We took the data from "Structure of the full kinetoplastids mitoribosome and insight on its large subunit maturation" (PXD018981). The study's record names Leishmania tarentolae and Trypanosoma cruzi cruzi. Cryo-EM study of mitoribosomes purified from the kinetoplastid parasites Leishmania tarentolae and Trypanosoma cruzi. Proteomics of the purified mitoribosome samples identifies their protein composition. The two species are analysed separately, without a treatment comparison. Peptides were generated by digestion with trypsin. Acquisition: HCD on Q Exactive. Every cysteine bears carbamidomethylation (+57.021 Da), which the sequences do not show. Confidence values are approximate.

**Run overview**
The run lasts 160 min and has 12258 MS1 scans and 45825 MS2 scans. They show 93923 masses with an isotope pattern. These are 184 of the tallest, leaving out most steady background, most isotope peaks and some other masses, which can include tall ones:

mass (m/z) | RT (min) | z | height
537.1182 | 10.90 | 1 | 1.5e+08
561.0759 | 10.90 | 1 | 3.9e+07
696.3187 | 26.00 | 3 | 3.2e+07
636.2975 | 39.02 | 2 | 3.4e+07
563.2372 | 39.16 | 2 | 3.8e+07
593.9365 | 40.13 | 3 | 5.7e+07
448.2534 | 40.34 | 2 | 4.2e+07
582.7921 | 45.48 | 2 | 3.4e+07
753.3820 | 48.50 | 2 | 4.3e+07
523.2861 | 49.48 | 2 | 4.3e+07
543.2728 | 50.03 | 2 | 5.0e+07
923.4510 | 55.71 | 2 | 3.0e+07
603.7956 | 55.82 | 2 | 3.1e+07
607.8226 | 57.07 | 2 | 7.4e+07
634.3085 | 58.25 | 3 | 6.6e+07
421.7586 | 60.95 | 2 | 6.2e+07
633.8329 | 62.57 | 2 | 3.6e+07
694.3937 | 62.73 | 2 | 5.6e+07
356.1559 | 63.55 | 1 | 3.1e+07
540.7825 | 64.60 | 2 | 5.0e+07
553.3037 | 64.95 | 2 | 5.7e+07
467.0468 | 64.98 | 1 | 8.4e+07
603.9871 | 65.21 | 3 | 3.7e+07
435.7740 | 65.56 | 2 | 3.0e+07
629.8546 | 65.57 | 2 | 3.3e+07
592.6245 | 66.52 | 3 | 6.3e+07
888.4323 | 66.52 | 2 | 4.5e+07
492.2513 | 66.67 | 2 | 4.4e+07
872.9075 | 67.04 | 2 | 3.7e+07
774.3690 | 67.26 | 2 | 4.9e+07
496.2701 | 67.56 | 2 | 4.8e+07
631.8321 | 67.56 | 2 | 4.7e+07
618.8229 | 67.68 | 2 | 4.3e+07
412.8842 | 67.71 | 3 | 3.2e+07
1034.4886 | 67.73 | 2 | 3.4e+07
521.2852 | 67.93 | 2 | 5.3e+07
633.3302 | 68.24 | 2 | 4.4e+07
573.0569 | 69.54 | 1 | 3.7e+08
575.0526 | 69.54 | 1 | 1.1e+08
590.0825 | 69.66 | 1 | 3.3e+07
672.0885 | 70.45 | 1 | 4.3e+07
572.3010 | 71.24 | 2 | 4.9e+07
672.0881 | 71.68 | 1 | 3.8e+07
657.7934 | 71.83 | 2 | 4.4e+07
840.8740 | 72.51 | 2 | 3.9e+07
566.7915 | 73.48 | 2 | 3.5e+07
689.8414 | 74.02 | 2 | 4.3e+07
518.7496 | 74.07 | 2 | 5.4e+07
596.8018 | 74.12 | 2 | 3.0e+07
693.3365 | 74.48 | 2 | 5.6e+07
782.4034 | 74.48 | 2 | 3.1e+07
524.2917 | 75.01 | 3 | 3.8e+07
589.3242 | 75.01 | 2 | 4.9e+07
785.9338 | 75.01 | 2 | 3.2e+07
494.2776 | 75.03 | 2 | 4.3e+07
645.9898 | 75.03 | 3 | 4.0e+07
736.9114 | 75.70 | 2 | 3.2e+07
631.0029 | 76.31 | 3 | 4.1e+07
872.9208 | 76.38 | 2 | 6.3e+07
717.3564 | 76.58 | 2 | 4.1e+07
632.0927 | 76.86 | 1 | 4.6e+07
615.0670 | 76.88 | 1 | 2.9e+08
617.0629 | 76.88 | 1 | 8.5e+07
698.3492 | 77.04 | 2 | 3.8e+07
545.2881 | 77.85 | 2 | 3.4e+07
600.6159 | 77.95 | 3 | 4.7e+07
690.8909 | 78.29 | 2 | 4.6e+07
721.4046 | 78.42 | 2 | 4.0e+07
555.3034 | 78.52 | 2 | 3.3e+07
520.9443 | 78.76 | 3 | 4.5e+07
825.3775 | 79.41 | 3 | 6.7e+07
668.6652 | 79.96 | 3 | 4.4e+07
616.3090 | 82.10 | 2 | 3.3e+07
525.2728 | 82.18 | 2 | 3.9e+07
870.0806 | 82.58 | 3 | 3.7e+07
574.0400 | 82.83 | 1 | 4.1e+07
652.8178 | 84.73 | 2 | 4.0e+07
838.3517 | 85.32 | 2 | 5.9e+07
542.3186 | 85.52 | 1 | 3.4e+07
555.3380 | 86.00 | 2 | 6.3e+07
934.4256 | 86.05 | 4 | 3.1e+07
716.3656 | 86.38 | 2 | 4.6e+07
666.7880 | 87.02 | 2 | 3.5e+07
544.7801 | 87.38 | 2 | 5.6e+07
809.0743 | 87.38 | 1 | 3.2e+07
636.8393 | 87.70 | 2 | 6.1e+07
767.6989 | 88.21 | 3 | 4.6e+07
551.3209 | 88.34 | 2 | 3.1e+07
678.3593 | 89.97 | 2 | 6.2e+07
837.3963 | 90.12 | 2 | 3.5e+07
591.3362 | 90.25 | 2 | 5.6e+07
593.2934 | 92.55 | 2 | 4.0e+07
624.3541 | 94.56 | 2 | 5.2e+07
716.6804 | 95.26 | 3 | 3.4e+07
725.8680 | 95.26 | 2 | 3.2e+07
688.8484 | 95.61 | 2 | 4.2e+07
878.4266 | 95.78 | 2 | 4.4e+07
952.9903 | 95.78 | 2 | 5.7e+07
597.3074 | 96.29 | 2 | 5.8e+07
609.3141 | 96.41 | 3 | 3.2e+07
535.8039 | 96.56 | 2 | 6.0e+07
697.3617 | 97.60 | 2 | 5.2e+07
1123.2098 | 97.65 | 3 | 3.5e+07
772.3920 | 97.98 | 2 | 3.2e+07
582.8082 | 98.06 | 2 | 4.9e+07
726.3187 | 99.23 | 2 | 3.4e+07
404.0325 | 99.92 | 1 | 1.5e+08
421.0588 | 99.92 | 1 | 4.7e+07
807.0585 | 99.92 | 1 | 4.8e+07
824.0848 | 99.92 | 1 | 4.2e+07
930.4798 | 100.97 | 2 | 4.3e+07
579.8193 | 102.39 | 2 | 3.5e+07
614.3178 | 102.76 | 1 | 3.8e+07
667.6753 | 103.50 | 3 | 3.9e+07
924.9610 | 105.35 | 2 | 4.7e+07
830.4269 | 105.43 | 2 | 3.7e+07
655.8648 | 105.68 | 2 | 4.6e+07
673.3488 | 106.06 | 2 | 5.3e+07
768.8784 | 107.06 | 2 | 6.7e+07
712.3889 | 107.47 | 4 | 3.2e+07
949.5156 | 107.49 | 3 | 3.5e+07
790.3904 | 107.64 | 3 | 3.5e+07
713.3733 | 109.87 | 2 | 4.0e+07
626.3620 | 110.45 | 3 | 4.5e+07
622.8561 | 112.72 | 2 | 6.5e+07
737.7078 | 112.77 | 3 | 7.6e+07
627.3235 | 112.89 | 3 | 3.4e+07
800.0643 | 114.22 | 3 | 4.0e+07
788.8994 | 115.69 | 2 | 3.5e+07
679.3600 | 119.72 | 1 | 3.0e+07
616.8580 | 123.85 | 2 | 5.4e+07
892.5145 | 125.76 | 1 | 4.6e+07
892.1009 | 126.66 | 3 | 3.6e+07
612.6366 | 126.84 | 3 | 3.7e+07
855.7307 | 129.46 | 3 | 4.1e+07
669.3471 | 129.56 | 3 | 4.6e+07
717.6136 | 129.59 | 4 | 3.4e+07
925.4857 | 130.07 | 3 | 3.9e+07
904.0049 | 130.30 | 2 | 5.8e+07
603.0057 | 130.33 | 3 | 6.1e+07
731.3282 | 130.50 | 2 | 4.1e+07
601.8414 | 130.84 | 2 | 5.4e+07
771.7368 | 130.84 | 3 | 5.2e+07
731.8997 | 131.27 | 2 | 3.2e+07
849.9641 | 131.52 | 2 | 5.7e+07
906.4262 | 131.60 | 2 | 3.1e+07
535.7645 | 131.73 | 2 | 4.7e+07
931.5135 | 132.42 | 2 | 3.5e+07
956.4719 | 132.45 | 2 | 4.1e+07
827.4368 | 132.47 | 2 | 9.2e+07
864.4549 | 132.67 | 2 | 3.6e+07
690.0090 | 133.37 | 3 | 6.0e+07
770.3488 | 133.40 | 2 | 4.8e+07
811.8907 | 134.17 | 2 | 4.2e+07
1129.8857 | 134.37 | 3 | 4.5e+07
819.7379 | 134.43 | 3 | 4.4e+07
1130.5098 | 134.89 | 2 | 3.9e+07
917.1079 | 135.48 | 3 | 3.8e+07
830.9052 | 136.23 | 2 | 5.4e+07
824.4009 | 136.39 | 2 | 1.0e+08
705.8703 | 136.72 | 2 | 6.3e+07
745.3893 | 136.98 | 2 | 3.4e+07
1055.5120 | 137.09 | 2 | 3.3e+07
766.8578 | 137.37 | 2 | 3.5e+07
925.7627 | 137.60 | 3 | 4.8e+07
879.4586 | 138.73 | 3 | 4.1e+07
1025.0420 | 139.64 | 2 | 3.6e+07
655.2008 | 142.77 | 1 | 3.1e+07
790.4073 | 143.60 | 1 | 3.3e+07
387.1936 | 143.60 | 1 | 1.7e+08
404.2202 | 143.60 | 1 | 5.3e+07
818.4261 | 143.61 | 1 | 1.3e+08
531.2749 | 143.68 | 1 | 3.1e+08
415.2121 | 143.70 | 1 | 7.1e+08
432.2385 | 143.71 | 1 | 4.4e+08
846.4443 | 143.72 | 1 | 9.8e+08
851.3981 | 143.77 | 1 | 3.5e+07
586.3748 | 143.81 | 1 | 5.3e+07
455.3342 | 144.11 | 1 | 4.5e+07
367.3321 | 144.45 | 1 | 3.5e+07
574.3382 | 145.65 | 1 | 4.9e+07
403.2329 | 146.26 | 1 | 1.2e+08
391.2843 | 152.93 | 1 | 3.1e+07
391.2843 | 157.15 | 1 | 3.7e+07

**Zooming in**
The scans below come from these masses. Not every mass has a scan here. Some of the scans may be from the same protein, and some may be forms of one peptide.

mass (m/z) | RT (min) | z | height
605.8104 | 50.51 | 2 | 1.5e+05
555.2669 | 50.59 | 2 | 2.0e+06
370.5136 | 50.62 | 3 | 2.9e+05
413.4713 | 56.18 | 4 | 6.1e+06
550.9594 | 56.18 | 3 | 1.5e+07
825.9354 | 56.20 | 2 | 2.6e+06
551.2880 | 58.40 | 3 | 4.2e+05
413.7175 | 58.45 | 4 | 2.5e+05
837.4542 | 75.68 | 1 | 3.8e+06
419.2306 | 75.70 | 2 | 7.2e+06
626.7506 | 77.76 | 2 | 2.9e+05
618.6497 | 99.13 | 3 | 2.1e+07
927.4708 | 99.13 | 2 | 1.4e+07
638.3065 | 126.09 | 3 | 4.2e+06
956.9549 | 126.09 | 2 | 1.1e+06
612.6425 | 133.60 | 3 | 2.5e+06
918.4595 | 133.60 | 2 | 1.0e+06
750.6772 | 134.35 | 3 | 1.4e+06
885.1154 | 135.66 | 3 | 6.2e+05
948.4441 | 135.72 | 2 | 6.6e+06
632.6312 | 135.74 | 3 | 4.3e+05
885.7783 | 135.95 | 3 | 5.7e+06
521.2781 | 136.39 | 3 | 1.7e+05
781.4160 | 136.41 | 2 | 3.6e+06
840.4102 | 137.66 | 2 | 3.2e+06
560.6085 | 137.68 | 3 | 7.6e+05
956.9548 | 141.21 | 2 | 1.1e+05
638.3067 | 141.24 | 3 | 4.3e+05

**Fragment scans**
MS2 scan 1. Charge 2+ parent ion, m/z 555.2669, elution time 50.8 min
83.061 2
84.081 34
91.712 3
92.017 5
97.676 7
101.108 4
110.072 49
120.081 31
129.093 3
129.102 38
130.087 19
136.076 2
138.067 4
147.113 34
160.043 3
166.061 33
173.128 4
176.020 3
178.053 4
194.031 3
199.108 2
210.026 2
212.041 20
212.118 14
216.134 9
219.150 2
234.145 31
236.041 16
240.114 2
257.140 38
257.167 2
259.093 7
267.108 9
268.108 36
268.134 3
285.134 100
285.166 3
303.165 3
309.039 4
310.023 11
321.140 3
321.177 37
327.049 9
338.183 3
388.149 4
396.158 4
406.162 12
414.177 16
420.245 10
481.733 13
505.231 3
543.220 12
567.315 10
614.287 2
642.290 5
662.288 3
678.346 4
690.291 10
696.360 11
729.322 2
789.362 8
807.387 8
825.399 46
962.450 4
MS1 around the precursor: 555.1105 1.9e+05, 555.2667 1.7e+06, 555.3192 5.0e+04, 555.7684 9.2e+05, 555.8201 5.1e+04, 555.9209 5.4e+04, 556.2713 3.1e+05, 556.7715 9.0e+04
Proposed sequence: FHEEFVSSK
P(correct): 0.99
Fragment matches:
147.113 → y1
234.145 → y2
321.177 → y3
420.245 → y4
567.315 → y5
696.360 → y6
825.399 → y7
962.450 → y8
481.733 → y8++
285.134 → b2
414.177 → b3
543.220 → b4
690.291 → b5
789.362 → b6
129.102 → y1-H2O
130.087 → y1-NH3
216.134 → y2-H2O
303.165 → y3-H2O
678.346 → y6-H2O
807.387 → y7-H2O
257.140 → a2
259.093 → internal EE
267.108 → internal HE
388.149 → internal EEF-H2O
406.162 → internal EEF
505.231 → internal EEFV
84.081 → imm(K-NH3)
101.108 → imm(K)
110.072 → imm(H)
120.081 → imm(F)

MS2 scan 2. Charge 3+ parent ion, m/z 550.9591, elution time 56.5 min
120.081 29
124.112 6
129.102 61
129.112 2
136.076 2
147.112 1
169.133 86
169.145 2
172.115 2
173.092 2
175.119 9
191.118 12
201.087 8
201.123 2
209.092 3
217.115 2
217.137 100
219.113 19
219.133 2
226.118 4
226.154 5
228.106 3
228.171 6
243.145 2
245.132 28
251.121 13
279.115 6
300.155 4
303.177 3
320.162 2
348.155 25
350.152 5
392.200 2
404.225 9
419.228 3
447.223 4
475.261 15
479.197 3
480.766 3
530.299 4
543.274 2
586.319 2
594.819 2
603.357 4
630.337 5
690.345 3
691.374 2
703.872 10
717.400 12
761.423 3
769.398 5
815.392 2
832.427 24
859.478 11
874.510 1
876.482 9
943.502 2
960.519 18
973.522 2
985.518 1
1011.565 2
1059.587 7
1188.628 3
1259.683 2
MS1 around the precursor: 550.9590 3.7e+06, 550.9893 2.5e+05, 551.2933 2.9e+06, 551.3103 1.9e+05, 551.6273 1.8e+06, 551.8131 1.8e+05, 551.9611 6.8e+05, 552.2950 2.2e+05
Proposed sequence: IMFAEVKDNKATQR
P(correct): 0.99
Fragment matches:
175.119 → y1
303.177 → y2
404.225 → y3
475.261 → y4
603.357 → y5
717.400 → y6
832.427 → y7
960.519 → y8
480.766 → y8++
1059.587 → y9
530.299 → y9++
1188.628 → y10
594.819 → y10++
630.337 → y11++
703.872 → y12++
769.398 → y13++
245.132 → b2
392.200 → b3
815.392 → y7-NH3
943.502 → y8-NH3
217.137 → a2
173.092 → internal AT
191.118 → internal FA-CO
201.087 → internal AE
219.113 → internal FA
228.171 → internal VK
243.145 → internal NK
251.121 → internal MF-CO
279.115 → internal MF
300.155 → internal AEV
348.155 → internal FAE
350.152 → internal MFA
447.223 → internal FAEV
479.197 → internal MFAE
120.081 → imm(F)
129.112 → imm(R)

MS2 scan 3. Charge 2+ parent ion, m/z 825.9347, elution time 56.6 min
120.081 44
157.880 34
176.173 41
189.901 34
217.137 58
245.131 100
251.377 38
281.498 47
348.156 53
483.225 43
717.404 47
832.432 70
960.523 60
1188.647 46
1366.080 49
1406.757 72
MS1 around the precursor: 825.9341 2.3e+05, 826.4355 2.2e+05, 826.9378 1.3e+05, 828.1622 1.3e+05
Same neutral mass as scan 2, at another charge and at about the same time. Recurring here: that scan's b2, y6, y7, y8 and y10.
Proposed sequence: IMFAEVKDNKATQR
P(correct): 0.90
Fragment matches:
717.404 → y6
832.432 → y7
960.523 → y8
1188.647 → y10
1406.757 → y12
245.131 → b2
217.137 → a2
348.156 → internal FAE
120.081 → imm(F)

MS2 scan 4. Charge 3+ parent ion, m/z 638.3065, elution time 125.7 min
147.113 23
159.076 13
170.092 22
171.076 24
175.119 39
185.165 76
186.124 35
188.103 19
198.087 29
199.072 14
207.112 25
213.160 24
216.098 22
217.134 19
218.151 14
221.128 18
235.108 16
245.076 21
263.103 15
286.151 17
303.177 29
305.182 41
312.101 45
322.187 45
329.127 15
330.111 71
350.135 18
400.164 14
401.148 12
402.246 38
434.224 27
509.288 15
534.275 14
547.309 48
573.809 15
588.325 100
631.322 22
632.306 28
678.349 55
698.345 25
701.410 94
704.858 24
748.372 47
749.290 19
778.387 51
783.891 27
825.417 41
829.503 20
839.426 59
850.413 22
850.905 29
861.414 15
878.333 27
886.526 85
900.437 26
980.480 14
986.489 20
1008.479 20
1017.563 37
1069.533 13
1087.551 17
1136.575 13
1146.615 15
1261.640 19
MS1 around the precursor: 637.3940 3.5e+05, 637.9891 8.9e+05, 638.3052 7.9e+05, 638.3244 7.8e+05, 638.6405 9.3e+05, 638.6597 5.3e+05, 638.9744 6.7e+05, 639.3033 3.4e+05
Proposed sequence: QSMASFDEMGKLWVQR
P(correct): 0.99
Fragment matches:
175.119 → y1
303.177 → y2
402.246 → y3
588.325 → y4
701.410 → y5
829.503 → y6
886.526 → y7
1017.563 → y8
509.288 → y8++
1146.615 → y9
573.809 → y9++
1261.640 → y10
631.322 → y10++
704.858 → y11++
748.372 → y12++
783.891 → y13++
216.098 → b2
286.151 → y2-NH3
198.087 → b2-H2O
199.072 → b2-NH3
329.127 → b3-H2O
330.111 → b3-NH3
400.164 → b4-H2O
401.148 → b4-NH3
749.290 → b7-H2O
878.333 → b8-H2O
188.103 → a2
632.306 → precursor-H2O+++
159.076 → internal AS
186.124 → internal GK
207.112 → internal SF-CO
235.108 → internal SF
245.076 → internal DE
263.103 → internal FD
350.135 → internal SFD
Another precursor seems to contribute: IVERPEDFTFMLESAK, 3+, precursor 637.99. Ions: y1 147.113, b2 213.160, y2 218.151, y3 305.182, y4 434.224, y5 547.309, y6 678.349, y7 825.417, b7 839.426, b8 986.489

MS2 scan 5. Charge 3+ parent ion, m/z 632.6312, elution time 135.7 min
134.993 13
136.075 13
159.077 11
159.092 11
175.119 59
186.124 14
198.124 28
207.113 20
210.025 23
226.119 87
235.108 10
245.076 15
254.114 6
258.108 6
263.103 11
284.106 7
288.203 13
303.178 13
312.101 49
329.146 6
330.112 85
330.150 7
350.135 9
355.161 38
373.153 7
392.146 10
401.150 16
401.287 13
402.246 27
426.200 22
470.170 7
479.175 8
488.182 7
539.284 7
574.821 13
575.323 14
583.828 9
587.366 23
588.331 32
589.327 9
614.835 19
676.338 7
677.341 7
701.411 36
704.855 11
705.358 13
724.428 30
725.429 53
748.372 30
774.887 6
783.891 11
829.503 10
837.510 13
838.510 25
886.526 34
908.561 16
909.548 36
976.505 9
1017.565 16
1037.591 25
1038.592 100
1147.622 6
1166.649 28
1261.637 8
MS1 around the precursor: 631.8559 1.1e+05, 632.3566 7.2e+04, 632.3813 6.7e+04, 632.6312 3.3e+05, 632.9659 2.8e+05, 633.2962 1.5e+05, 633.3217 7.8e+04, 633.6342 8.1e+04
Relative to scan 4, this peptide measures about 17.03 Da lighter. The peaks in common include that scan's y5, y6, y7, y8, y10, y11++, y12++ and y13++.
Proposed sequence: (-17.03)-QSMASFDEMGKLWVQR
P(correct): 0.99
Fragment matches:
175.119 → y1
303.178 → y2
402.246 → y3
588.331 → y4
701.411 → y5
829.503 → y6
886.526 → y7
1017.565 → y8
1261.637 → y10
704.855 → y11++
748.372 → y12++
783.891 → y13++
330.112 → b3
401.150 → b4
488.182 → b5
774.887 → y13-H2O++
312.101 → b3-H2O
470.170 → b5-H2O
373.153 → a4
350.135 → internal SFD
392.146 → internal FDE
479.175 → internal SFDE
159.092 → imm(W)
705.358 → y11++ 13C

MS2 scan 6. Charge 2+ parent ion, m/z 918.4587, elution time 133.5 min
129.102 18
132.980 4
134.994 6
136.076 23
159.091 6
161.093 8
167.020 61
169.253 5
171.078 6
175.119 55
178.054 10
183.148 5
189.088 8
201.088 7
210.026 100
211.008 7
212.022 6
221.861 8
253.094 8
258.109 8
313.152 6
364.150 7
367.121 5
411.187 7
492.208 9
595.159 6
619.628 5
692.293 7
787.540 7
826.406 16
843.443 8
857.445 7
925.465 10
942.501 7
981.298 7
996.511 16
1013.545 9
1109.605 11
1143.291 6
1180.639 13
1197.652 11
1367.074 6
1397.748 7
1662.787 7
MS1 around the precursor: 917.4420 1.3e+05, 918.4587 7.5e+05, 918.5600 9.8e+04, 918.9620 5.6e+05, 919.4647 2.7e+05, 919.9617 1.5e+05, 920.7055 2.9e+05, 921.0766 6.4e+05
Proposed sequence: TSSYAEALAVFYAMRR
P(correct): 0.90
Fragment matches:
175.119 → y1
843.443 → y6
942.501 → y7
1013.545 → y8
1197.652 → y10
1397.748 → y12
189.088 → b2
826.406 → y6-NH3
925.465 → y7-NH3
996.511 → y8-NH3
1109.605 → y9-NH3
1180.639 → y10-NH3
171.078 → b2-H2O
258.109 → b3-H2O
492.208 → b5-H2O
692.293 → b7-H2O
161.093 → a2
201.088 → internal AE
364.150 → internal YAE
136.076 → imm(Y)

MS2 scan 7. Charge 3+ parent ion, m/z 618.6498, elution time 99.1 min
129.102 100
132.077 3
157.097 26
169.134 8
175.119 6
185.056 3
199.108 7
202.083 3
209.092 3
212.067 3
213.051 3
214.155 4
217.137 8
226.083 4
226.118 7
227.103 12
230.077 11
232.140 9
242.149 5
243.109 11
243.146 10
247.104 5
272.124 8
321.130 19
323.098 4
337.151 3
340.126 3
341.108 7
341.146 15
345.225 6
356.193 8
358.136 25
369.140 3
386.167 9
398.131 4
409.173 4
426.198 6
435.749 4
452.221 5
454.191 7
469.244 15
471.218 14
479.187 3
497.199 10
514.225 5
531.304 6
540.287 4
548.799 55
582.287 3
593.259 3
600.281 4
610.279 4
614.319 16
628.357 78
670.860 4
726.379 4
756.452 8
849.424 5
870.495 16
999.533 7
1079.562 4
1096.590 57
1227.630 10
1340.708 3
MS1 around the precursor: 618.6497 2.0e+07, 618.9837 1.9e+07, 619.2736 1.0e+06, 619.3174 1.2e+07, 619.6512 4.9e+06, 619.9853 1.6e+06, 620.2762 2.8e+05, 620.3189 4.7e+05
Proposed sequence: GVDNQLMPENKPWLGR
P(correct): 0.99
Fragment matches:
175.119 → y1
232.140 → y2
345.225 → y3
531.304 → y4
628.357 → y5
756.452 → y6
870.495 → y7
435.749 → y7++
999.533 → y8
1096.590 → y9
548.799 → y9++
1227.630 → y10
614.319 → y10++
1340.708 → y11
670.860 → y11++
849.424 → y14++
157.097 → b2
272.124 → b3
386.167 → b4
514.225 → b5
1079.562 → y9-NH3
540.287 → y9-NH3++
726.379 → y12-NH3++
369.140 → b4-NH3
497.199 → b5-NH3
610.279 → b6-NH3
129.102 → a2
199.108 → internal PE-CO
202.083 → internal DN-CO
209.092 → internal PE-H2O
214.155 → internal QL-CO
227.103 → internal PE
230.077 → internal DN
242.149 → internal QL
243.109 → internal NQ
243.146 → internal NK
341.146 → internal PEN
356.193 → internal NQL
358.136 → internal DNQ
469.244 → internal PENK
471.218 → internal DNQL

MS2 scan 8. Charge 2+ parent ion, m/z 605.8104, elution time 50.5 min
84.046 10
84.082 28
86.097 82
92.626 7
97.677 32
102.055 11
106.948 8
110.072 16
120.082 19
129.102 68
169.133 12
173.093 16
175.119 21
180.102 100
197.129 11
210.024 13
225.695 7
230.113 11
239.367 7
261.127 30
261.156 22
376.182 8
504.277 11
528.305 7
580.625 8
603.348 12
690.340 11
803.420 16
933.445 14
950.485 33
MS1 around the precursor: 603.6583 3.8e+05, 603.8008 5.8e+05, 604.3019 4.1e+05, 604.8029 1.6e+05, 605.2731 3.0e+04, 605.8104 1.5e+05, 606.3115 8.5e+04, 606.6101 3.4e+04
Proposed sequence: IM(+15.99)FAEVKDNK
P(correct): 0.99
Fragment matches:
261.156 → y2
376.182 → y3
504.277 → y4
603.348 → y5
803.420 → y7
950.485 → y8
261.127 → b2
129.102 → y1-H2O
197.129 → b2-CH4SO
933.445 → b8-NH3
84.046 → imm(E-H2O)
84.082 → imm(K-NH3)
86.097 → imm(L/I)
102.055 → imm(E)
120.082 → imm(F)

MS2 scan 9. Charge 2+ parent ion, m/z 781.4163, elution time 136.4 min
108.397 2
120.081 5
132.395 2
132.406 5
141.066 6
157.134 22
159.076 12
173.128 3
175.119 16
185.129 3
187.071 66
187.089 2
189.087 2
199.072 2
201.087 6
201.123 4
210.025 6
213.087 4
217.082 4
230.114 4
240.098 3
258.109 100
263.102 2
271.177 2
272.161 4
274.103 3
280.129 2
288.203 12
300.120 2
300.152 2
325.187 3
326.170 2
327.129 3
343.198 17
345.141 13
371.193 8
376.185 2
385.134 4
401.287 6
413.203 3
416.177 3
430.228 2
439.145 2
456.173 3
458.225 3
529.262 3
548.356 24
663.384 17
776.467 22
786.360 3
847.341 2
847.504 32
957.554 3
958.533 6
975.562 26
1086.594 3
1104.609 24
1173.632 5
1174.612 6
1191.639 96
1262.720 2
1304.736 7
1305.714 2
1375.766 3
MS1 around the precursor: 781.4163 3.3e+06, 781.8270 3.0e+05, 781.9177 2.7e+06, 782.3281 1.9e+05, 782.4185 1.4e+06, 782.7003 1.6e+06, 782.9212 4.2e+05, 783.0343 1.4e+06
Proposed sequence: GEAISEQALDFILR
P(correct): 0.99
Fragment matches:
175.119 → y1
288.203 → y2
401.287 → y3
548.356 → y4
663.384 → y5
776.467 → y6
847.504 → y7
975.562 → y8
1104.609 → y9
1191.639 → y10
1375.766 → y12
187.071 → b2
258.109 → b3
371.193 → b4
458.225 → b5
786.360 → b8
271.177 → y2-NH3
957.554 → y8-H2O
958.533 → y8-NH3
1086.594 → y9-H2O
1173.632 → y10-H2O
1174.612 → y10-NH3
240.098 → b3-H2O
159.076 → a2
230.114 → a3
343.198 → a4
430.228 → a5
157.134 → internal AI-CO
173.128 → internal IS-CO
185.129 → internal AI
189.087 → internal SE-CO
199.072 → internal SE-H2O
201.087 → internal EA
201.123 → internal IS
217.082 → internal SE
263.102 → internal DF
272.161 → internal AIS
327.129 → internal SEQ-H2O
345.141 → internal SEQ
376.185 → internal LDF
416.177 → internal SEQA
120.081 → imm(F)

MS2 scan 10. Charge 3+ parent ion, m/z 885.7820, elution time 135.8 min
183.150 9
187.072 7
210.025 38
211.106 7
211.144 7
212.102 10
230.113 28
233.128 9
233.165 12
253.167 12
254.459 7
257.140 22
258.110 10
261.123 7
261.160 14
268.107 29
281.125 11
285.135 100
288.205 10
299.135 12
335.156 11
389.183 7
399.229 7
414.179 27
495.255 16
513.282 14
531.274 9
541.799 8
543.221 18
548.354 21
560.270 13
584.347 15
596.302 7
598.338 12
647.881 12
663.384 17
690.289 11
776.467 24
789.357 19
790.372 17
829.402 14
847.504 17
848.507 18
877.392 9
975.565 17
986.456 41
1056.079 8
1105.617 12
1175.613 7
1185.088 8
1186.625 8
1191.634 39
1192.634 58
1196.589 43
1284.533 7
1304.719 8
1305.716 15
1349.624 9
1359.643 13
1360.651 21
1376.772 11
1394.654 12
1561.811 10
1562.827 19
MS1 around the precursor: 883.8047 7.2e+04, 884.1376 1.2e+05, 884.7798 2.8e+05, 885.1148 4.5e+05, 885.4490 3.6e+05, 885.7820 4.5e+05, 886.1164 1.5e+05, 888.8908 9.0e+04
Proposed sequence: FHEEFVSSKGEAISEQALDFILR selected as M+3
P(correct): 0.99
Fragment matches:
288.205 → y2
548.354 → y4
663.384 → y5
776.467 → y6
847.504 → y7
975.565 → y8
1191.634 → y10
1304.719 → y11
1561.811 → y14
285.135 → b2
414.179 → b3
543.221 → b4
690.289 → b5
789.357 → b6
1175.613 → y21-H2O++
257.140 → a2
258.110 → internal GEA
848.507 → y7 13C
1192.634 → y10 13C
1305.716 → y11 13C
1562.827 → y14 13C

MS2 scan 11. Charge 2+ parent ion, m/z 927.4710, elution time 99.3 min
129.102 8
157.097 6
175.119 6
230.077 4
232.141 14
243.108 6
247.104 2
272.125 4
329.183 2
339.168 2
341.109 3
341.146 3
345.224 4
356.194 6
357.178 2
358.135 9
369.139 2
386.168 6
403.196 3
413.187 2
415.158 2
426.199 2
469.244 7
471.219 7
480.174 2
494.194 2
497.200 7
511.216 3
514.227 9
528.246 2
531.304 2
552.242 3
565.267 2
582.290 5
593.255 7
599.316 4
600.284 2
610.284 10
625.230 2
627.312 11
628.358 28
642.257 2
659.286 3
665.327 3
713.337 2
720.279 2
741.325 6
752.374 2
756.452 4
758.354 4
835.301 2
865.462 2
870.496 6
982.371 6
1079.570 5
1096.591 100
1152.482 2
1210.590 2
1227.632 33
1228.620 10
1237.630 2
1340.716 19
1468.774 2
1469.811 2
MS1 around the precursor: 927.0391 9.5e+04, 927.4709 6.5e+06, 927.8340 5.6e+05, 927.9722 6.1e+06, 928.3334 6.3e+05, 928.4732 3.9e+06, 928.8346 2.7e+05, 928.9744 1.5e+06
The same neutral mass as scan 7, in a different charge state and at about the same time. Shared peaks include that scan's y3, y4, y5, y6, y7, y9, y10 and y11.
Proposed sequence: GVDNQLMPENKPWLGR
P(correct): 0.99
Fragment matches:
175.119 → y1
232.141 → y2
345.224 → y3
531.304 → y4
628.358 → y5
756.452 → y6
870.496 → y7
1096.591 → y9
1227.632 → y10
1340.716 → y11
1468.774 → y12
157.097 → b2
272.125 → b3
386.168 → b4
514.227 → b5
627.312 → b6
758.354 → b7
1079.570 → y9-NH3
369.139 → b4-NH3
497.200 → b5-NH3
610.284 → b6-NH3
741.325 → b7-NH3
129.102 → a2
599.316 → a6
230.077 → internal DN
243.108 → internal NQ
341.146 → internal PEN
356.194 → internal NQL
358.135 → internal DNQ
469.244 → internal PENK
471.219 → internal DNQL
752.374 → internal PENKPW

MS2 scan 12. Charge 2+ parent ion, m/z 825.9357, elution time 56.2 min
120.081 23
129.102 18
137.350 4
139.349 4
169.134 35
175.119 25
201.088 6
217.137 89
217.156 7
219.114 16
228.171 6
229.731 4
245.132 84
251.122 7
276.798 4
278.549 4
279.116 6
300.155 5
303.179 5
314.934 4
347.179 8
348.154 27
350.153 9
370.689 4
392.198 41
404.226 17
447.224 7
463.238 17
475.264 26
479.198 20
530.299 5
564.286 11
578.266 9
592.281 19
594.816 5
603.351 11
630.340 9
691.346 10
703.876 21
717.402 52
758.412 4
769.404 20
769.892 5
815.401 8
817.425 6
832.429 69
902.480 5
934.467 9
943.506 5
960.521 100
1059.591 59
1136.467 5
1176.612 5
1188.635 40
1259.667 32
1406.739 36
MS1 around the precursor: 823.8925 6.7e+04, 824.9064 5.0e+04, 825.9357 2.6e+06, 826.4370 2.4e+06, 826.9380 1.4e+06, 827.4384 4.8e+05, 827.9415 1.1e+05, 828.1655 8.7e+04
The same neutral mass as scan 2, in a different charge state and at about the same time. Recurring here: scan 2's y7, y8, y9, y9++, y10, y10++, y11++ and y12++.
Proposed sequence: IMFAEVKDNKATQR
P(correct): 0.99
Fragment matches:
175.119 → y1
303.179 → y2
404.226 → y3
475.264 → y4
717.402 → y6
832.429 → y7
960.521 → y8
1059.591 → y9
530.299 → y9++
1188.635 → y10
594.816 → y10++
1259.667 → y11
630.340 → y11++
1406.739 → y12
703.876 → y12++
245.132 → b2
392.198 → b3
463.238 → b4
592.281 → b5
691.346 → b6
934.467 → b8
1176.612 → b10
815.401 → y7-NH3
943.506 → y8-NH3
217.137 → a2
564.286 → a5
817.425 → precursor-NH3++
201.088 → internal AE
219.114 → internal FA
228.171 → internal VK
251.122 → internal MF-CO
279.116 → internal MF
300.155 → internal AEV
348.154 → internal FAE
350.153 → internal MFA
447.224 → internal FAEV
479.198 → internal MFAE
120.081 → imm(F)

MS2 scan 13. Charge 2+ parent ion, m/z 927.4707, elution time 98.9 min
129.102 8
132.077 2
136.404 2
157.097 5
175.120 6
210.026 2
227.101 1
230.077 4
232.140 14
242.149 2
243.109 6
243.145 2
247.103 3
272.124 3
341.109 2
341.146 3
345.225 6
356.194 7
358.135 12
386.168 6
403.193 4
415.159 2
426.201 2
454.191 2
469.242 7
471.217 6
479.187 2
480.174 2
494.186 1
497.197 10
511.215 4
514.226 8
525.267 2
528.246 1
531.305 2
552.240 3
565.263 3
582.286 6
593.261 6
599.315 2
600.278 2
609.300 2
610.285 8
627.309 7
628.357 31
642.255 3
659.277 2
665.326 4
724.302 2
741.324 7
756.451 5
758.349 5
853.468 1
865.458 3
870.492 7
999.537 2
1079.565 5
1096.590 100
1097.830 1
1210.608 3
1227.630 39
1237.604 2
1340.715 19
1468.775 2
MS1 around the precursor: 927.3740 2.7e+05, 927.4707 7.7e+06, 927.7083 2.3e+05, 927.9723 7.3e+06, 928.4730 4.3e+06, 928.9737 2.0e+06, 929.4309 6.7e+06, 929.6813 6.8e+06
The same precursor as scan 11 and at about the same time. Recurring here: scan 11's y4, y5, y6, y7, y9, y10, y11 and y12.
Proposed sequence: GVDNQLMPENKPWLGR
P(correct): 0.99
Fragment matches:
175.120 → y1
232.140 → y2
345.225 → y3
531.305 → y4
628.357 → y5
756.451 → y6
870.492 → y7
999.537 → y8
1096.590 → y9
1227.630 → y10
1340.715 → y11
1468.775 → y12
157.097 → b2
272.124 → b3
386.168 → b4
514.226 → b5
627.309 → b6
758.349 → b7
853.468 → y7-NH3
1079.565 → y9-NH3
1210.608 → y10-NH3
497.197 → b5-NH3
609.300 → b6-H2O
610.285 → b6-NH3
741.324 → b7-NH3
129.102 → a2
599.315 → a6
227.101 → internal PE
230.077 → internal DN
242.149 → internal QL
243.109 → internal NQ
243.145 → internal NK
341.146 → internal PEN
356.194 → internal NQL
358.135 → internal DNQ
469.242 → internal PENK
471.217 → internal DNQL

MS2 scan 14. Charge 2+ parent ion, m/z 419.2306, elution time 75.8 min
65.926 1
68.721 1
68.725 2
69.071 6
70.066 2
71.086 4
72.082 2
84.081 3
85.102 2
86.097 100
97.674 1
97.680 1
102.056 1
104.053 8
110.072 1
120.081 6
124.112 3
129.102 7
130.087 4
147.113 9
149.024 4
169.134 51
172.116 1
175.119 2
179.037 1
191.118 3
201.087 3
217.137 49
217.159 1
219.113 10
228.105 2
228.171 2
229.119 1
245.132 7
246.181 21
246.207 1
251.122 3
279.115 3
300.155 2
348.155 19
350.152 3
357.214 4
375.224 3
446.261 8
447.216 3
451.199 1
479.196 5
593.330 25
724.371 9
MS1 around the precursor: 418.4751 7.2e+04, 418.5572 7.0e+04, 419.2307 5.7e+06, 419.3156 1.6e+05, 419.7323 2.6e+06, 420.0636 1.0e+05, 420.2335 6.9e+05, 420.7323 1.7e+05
Relative to scan 2, the neutral mass is about 813.41 Da lighter. Shared peaks include that scan's b2. Shifted by that mass: that scan's y8 to 147.113 (y1 here), y9 to 246.181 (y2 here), y10 to 375.224 (y3 here).
Proposed sequence: IMFAEVK
P(correct): 0.99
Fragment matches:
147.113 → y1
246.181 → y2
375.224 → y3
446.261 → y4
593.330 → y5
724.371 → y6
245.132 → b2
129.102 → y1-H2O
130.087 → y1-NH3
228.171 → y2-H2O
357.214 → y3-H2O
217.137 → a2
191.118 → internal FA-CO
201.087 → internal AE
219.113 → internal FA
229.119 → internal EV
251.122 → internal MF-CO
279.115 → internal MF
300.155 → internal AEV
348.155 → internal FAE
350.152 → internal MFA
479.196 → internal MFAE
72.082 → imm(V)
84.081 → imm(K-NH3)
86.097 → imm(L/I)
102.056 → imm(E)
104.053 → imm(M)
120.081 → imm(F)

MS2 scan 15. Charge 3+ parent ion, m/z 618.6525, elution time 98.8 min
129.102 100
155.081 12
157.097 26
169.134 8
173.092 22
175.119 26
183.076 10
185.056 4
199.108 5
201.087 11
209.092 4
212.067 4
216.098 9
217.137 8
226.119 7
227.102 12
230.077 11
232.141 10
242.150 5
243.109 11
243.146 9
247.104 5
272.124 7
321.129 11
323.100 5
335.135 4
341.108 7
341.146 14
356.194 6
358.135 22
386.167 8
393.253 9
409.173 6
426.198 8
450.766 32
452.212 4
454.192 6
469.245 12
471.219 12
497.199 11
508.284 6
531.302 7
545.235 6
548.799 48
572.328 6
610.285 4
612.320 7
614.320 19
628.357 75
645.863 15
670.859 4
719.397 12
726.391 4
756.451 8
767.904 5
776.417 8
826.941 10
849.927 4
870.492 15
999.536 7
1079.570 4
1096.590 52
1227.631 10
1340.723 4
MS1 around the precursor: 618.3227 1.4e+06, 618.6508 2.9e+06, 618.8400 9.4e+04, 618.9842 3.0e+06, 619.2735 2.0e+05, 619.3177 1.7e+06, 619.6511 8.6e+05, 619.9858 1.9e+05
Same precursor as scan 7 and at about the same time. The peaks in common include that scan's y7, y8, y9, y9++, y10, y10++, y11 and y11++.
Proposed sequence: GVDNQLMPENKPWLGR
P(correct): 0.99
Fragment matches:
175.119 → y1
232.141 → y2
531.302 → y4
628.357 → y5
756.451 → y6
870.492 → y7
999.536 → y8
1096.590 → y9
548.799 → y9++
1227.631 → y10
614.320 → y10++
1340.723 → y11
670.859 → y11++
157.097 → b2
272.124 → b3
386.167 → b4
1079.570 → y9-NH3
497.199 → b5-NH3
610.285 → b6-NH3
129.102 → a2
199.108 → internal PE-CO
209.092 → internal PE-H2O
227.102 → internal PE
230.077 → internal DN
242.150 → internal QL
243.109 → internal NQ
243.146 → internal NK
341.146 → internal PEN
356.194 → internal NQL
358.135 → internal DNQ
471.219 → internal DNQL

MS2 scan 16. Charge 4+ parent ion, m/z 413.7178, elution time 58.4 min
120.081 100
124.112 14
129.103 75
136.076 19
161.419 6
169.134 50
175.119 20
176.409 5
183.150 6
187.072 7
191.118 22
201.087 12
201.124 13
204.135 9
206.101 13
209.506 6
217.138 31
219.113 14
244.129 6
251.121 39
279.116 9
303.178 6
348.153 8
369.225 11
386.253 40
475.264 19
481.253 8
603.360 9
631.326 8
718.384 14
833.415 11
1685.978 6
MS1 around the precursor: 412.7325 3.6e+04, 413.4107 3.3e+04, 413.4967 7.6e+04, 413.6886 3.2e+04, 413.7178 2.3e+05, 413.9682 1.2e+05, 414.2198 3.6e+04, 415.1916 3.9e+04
Relative to scan 12, the neutral mass is about 0.99 Da heavier. Recurring here: that scan's y1, y2 and y4. Shifted by that mass: scan 12's y6 to 718.384, y7 to 833.415.
Proposed sequence: IMFAEVKDN(+0.98)KATQR
P(correct): 0.99
Fragment matches:
175.119 → y1
303.178 → y2
475.264 → y4
603.360 → y5
718.384 → y6
833.415 → y7
481.253 → y8++
217.138 → a2
348.153 → internal FAE
120.081 → imm(F)

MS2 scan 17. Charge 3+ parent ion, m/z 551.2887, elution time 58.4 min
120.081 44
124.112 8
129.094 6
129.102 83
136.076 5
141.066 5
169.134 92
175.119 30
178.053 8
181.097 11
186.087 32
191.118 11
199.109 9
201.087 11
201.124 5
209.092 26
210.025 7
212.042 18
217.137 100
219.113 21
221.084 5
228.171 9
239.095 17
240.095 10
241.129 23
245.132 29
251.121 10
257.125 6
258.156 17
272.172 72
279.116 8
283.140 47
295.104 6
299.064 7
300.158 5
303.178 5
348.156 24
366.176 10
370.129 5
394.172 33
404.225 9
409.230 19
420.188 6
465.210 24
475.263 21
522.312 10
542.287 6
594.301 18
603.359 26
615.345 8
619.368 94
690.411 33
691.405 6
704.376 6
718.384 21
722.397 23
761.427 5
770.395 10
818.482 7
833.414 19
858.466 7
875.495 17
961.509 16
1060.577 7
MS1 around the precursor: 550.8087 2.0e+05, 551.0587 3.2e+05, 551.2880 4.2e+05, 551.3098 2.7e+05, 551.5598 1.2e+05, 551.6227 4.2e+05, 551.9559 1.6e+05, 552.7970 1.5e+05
The same neutral mass as scan 16, in a different charge state and at about the same time. Recurring here: scan 16's y1, y2, y4, y5, y6 and y7.
Proposed sequence: IMFAEVKDN(+0.98)KATQR
P(correct): 0.99
Fragment matches:
175.119 → y1
303.178 → y2
404.225 → y3
475.263 → y4
603.359 → y5
718.384 → y6
833.414 → y7
961.509 → y8
1060.577 → y9
245.132 → b2
217.137 → a2
300.158 → internal AEV
348.156 → internal FAE
120.081 → imm(F)

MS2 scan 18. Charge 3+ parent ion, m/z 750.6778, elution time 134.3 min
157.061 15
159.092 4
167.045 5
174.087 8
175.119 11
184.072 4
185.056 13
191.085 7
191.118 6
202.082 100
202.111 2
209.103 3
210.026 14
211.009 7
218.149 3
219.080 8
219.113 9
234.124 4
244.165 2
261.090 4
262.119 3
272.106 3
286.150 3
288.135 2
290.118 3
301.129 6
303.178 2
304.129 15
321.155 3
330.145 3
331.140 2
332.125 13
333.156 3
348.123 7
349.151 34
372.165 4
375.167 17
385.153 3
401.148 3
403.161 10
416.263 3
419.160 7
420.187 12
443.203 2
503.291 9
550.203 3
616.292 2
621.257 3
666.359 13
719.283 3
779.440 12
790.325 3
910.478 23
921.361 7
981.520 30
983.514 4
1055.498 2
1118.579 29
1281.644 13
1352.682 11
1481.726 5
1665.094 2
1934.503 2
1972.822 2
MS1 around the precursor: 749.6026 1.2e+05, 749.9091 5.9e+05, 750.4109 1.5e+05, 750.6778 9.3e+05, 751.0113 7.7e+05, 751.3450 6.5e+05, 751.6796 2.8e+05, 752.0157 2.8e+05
Proposed sequence: SNFAMSMEAYHAMLYSLQR
P(correct): 0.99
Fragment matches:
175.119 → y1
303.178 → y2
416.263 → y3
503.291 → y4
666.359 → y5
779.440 → y6
910.478 → y7
981.520 → y8
1118.579 → y9
1281.644 → y10
1352.682 → y11
1481.726 → y12
202.082 → b2
349.151 → b3
420.187 → b4
286.150 → y2-NH3
184.072 → b2-H2O
185.056 → b2-NH3
331.140 → b3-H2O
332.125 → b3-NH3
403.161 → b4-NH3
174.087 → a2
321.155 → a3
191.085 → internal MS-CO
191.118 → internal FA-CO
209.103 → internal HA
219.080 → internal MS
219.113 → internal FA
234.124 → internal NF-CO
261.090 → internal ME
262.119 → internal NF
272.106 → internal AMS-H2O
290.118 → internal AMS
301.129 → internal YH
333.156 → internal NFA
348.123 → internal SME
372.165 → internal AYH
419.160 → internal SMEA
443.203 → internal AYHA

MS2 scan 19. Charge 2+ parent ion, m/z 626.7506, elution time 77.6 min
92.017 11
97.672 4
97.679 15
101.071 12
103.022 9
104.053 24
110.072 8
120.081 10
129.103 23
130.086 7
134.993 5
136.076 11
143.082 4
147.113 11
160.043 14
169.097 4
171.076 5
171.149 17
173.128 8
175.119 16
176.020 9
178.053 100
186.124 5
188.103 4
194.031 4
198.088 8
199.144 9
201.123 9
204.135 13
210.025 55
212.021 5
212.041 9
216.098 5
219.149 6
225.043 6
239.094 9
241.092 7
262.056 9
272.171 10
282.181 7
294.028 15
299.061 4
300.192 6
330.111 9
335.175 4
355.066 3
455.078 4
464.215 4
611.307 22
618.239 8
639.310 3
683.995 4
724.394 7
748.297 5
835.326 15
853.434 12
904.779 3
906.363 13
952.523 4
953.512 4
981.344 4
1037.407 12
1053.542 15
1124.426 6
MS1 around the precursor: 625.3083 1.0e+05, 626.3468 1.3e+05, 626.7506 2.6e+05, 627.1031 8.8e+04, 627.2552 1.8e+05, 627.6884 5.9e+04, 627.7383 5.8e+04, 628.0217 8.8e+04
Proposed sequence: QSMASFDEMGK, carrying a sodium ion in place of a proton (+21.982 Da) at an undetermined site
P(correct): 0.90
Fragment matches:
147.113 → y1
204.135 → y2
335.175 → y3
464.215 → y4
748.297 → y6
835.326 → y7
906.363 → y8
1037.407 → y9
1124.426 → y10
216.098 → b2
129.103 → y1-H2O
130.086 → y1-NH3
186.124 → y2-H2O
198.088 → b2-H2O
330.111 → b3-NH3
101.071 → a1
188.103 → a2
618.239 → precursor-NH3++
104.053 → imm(M)
120.081 → imm(F)

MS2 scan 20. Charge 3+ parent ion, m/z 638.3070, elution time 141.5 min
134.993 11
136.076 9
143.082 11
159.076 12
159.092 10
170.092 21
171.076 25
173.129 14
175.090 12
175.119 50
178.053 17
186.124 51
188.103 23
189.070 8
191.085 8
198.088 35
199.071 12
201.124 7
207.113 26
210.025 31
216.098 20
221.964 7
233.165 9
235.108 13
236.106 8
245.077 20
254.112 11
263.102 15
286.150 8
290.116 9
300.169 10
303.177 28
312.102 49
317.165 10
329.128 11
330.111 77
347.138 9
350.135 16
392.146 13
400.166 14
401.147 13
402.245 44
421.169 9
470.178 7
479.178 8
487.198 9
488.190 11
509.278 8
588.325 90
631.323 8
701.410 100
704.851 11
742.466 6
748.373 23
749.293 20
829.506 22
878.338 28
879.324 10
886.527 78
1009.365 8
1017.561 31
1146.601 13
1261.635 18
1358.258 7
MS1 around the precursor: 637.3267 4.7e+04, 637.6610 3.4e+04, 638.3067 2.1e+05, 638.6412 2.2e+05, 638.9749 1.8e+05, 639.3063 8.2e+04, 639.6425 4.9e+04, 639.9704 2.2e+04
Same precursor as scan 4, but 16 min later. Shared peaks include that scan's y6, y7, y8, y9, y10, y10++, y11++ and y12++.
Proposed sequence: QSMASFDEMGKLWVQR
P(correct): 0.99
Fragment matches:
175.119 → y1
303.177 → y2
402.245 → y3
588.325 → y4
701.410 → y5
829.506 → y6
886.527 → y7
1017.561 → y8
1146.601 → y9
1261.635 → y10
631.323 → y10++
704.851 → y11++
748.373 → y12++
216.098 → b2
347.138 → b3
286.150 → y2-NH3
198.088 → b2-H2O
199.071 → b2-NH3
329.128 → b3-H2O
330.111 → b3-NH3
400.166 → b4-H2O
401.147 → b4-NH3
487.198 → b5-H2O
749.293 → b7-H2O
878.338 → b8-H2O
879.324 → b8-NH3
1009.365 → b9-H2O
188.103 → a2
159.076 → internal AS
186.124 → internal GK
189.070 → internal MG
207.113 → internal SF-CO
235.108 → internal SF
245.077 → internal DE
263.102 → internal FD
290.116 → internal SMA
300.169 → internal LW
317.165 → internal MGK
350.135 → internal SFD
392.146 → internal FDE
421.169 → internal ASFD
479.178 → internal SFDE
159.092 → imm(W)

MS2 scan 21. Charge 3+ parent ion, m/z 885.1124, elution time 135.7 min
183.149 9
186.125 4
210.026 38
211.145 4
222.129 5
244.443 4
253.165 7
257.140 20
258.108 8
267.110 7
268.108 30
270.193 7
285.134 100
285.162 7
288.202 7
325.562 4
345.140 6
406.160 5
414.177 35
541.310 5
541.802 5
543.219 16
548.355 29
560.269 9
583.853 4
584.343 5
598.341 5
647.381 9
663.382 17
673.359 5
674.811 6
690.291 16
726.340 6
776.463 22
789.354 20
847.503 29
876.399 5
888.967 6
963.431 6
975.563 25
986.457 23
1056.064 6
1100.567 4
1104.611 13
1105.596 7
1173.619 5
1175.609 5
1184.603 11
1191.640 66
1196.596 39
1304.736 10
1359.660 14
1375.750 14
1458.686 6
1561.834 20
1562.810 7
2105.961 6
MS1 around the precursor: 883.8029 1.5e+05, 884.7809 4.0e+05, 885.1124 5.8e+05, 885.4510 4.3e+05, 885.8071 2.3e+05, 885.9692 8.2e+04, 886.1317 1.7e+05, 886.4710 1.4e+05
Proposed sequence: FHEEFVSSKGEAISEQALDFILR selected as M+1
P(correct): 0.99
Fragment matches:
288.202 → y2
548.355 → y4
663.382 → y5
776.463 → y6
847.503 → y7
975.563 → y8
1104.611 → y9
1191.640 → y10
1304.736 → y11
1375.750 → y12
1561.834 → y14
888.967 → y16++
1184.603 → y21++
285.134 → b2
414.177 → b3
543.219 → b4
690.291 → b5
789.354 → b6
876.399 → b7
963.431 → b8
674.811 → b12++
270.193 → y2-H2O
1173.619 → y10-H2O
1175.609 → y21-H2O++
986.457 → b18-H2O++
257.140 → a2
186.125 → internal KG
258.108 → internal EQ
267.110 → internal HE
345.140 → internal SEQ
406.160 → internal EEF

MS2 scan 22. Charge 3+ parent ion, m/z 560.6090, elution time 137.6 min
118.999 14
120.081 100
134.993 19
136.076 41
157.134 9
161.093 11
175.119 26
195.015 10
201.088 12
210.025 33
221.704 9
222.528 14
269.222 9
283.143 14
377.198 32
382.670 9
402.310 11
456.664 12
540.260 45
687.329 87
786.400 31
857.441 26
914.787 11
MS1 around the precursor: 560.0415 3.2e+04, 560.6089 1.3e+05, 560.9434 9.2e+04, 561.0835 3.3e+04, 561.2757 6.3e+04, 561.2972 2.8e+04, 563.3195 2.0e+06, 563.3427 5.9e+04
Relative to scan 6, the neutral mass is about 156.10 Da lighter. The peaks in common include scan 6's y1. Shifted by that mass: that scan's y6 to 687.329 (y5 here), y7 to 786.400 (y6 here), y8 to 857.441 (y7 here).
Proposed sequence: TSSYAEALAVFYAMR
P(correct): 0.90
Fragment matches:
175.119 → y1
377.198 → y3
540.260 → y4
687.329 → y5
786.400 → y6
857.441 → y7
161.093 → a2
201.088 → internal AE
120.081 → imm(F)
136.076 → imm(Y)

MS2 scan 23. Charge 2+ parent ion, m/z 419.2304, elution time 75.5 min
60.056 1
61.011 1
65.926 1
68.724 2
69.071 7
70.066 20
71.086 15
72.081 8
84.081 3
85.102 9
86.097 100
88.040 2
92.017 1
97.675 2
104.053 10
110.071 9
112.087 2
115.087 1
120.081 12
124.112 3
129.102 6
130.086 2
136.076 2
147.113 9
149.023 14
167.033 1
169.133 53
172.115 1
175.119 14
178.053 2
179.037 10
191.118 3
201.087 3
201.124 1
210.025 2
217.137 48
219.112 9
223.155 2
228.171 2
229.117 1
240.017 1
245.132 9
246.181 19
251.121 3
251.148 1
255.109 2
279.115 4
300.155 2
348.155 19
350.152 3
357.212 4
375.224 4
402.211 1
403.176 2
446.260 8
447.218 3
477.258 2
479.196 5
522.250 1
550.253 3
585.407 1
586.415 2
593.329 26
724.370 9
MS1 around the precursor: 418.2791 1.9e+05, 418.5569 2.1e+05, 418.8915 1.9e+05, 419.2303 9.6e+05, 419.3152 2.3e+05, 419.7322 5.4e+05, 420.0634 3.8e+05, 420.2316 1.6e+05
Same precursor as scan 14 and at about the same time. Shared peaks include scan 14's b2, y1, y2, y3, y4, y5 and y6.
Proposed sequence: IMFAEVK
P(correct): 0.99
Fragment matches:
147.113 → y1
246.181 → y2
375.224 → y3
446.260 → y4
593.329 → y5
724.370 → y6
245.132 → b2
129.102 → y1-H2O
130.086 → y1-NH3
228.171 → y2-H2O
357.212 → y3-H2O
217.137 → a2
191.118 → internal FA-CO
201.087 → internal AE
201.124 → internal EV-CO
219.112 → internal FA
229.117 → internal EV
251.121 → internal MF-CO
279.115 → internal MF
300.155 → internal AEV
348.155 → internal FAE
350.152 → internal MFA
479.196 → internal MFAE
72.081 → imm(V)
84.081 → imm(K-NH3)
86.097 → imm(L/I)
104.053 → imm(M)
120.081 → imm(F)

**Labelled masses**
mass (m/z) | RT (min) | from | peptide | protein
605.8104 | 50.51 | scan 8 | IM(+15.99)FAEVKDNK | Uncharacterized protein (A0A640KM97)
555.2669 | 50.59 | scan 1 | FHEEFVSSK | Uncharacterized protein (A0A640KM97)
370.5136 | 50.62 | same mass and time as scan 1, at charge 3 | FHEEFVSSK | Uncharacterized protein (A0A640KM97)
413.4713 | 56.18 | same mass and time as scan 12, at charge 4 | IMFAEVKDNKATQR | Uncharacterized protein (A0A640KM97)
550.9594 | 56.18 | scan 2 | IMFAEVKDNKATQR | Uncharacterized protein (A0A640KM97)
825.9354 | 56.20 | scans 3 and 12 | IMFAEVKDNKATQR | Uncharacterized protein (A0A640KM97)
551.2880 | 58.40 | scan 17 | IMFAEVKDN(+0.98)KATQR | Uncharacterized protein (A0A640KM97)
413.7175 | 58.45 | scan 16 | IMFAEVKDN(+0.98)KATQR | Uncharacterized protein (A0A640KM97)
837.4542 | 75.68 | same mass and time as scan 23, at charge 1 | IMFAEVK | Uncharacterized protein (A0A640KM97)
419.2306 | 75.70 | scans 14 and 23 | IMFAEVK | Uncharacterized protein (A0A640KM97)
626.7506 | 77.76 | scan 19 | QSMASFDEMGK plus a sodium ion in place of a proton (+21.982 Da), site not determined | Uncharacterized protein (A0A640KM97)
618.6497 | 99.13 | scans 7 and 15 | GVDNQLMPENKPWLGR | Uncharacterized protein (A0A640KM97)
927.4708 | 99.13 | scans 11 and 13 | GVDNQLMPENKPWLGR | Uncharacterized protein (A0A640KM97)
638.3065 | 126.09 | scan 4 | QSMASFDEMGKLWVQR | Uncharacterized protein (A0A640KM97)
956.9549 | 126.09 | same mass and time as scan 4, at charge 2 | QSMASFDEMGKLWVQR | Uncharacterized protein (A0A640KM97)
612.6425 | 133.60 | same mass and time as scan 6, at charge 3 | TSSYAEALAVFYAMRR | Uncharacterized protein (A0A640KM97)
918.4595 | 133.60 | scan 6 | TSSYAEALAVFYAMRR | Uncharacterized protein (A0A640KM97)
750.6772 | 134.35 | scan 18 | SNFAMSMEAYHAMLYSLQR | Uncharacterized protein (A0A640KM97)
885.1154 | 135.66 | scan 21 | FHEEFVSSKGEAISEQALDFILR selected as M+1 | Uncharacterized protein (A0A640KM97)
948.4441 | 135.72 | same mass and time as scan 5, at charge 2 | (-17.03)-QSMASFDEMGKLWVQR | Uncharacterized protein (A0A640KM97)
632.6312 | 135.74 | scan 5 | (-17.03)-QSMASFDEMGKLWVQR | Uncharacterized protein (A0A640KM97)
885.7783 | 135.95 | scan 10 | FHEEFVSSKGEAISEQALDFILR selected as M+3 | Uncharacterized protein (A0A640KM97)
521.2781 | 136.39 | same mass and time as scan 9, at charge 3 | GEAISEQALDFILR | Uncharacterized protein (A0A640KM97)
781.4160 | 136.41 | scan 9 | GEAISEQALDFILR | Uncharacterized protein (A0A640KM97)
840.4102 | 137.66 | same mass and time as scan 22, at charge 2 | TSSYAEALAVFYAMR | Uncharacterized protein (A0A640KM97)
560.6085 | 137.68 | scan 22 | TSSYAEALAVFYAMR | Uncharacterized protein (A0A640KM97)
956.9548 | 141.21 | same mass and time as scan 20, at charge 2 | QSMASFDEMGKLWVQR | Uncharacterized protein (A0A640KM97)
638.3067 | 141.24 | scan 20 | QSMASFDEMGKLWVQR | Uncharacterized protein (A0A640KM97)

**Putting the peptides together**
- Scans 1, 2, 3, 4, 5, 6, 7, 8, 9, 10, 11, 12, 13, 14, 15, 16, 17, 18, 19, 20, 21, 22 and 23: 12 peptides of Uncharacterized protein (LtaPh_2822600, A0A640KM97). These scans cover residues 209-243 and 253-321 of its 330 residues.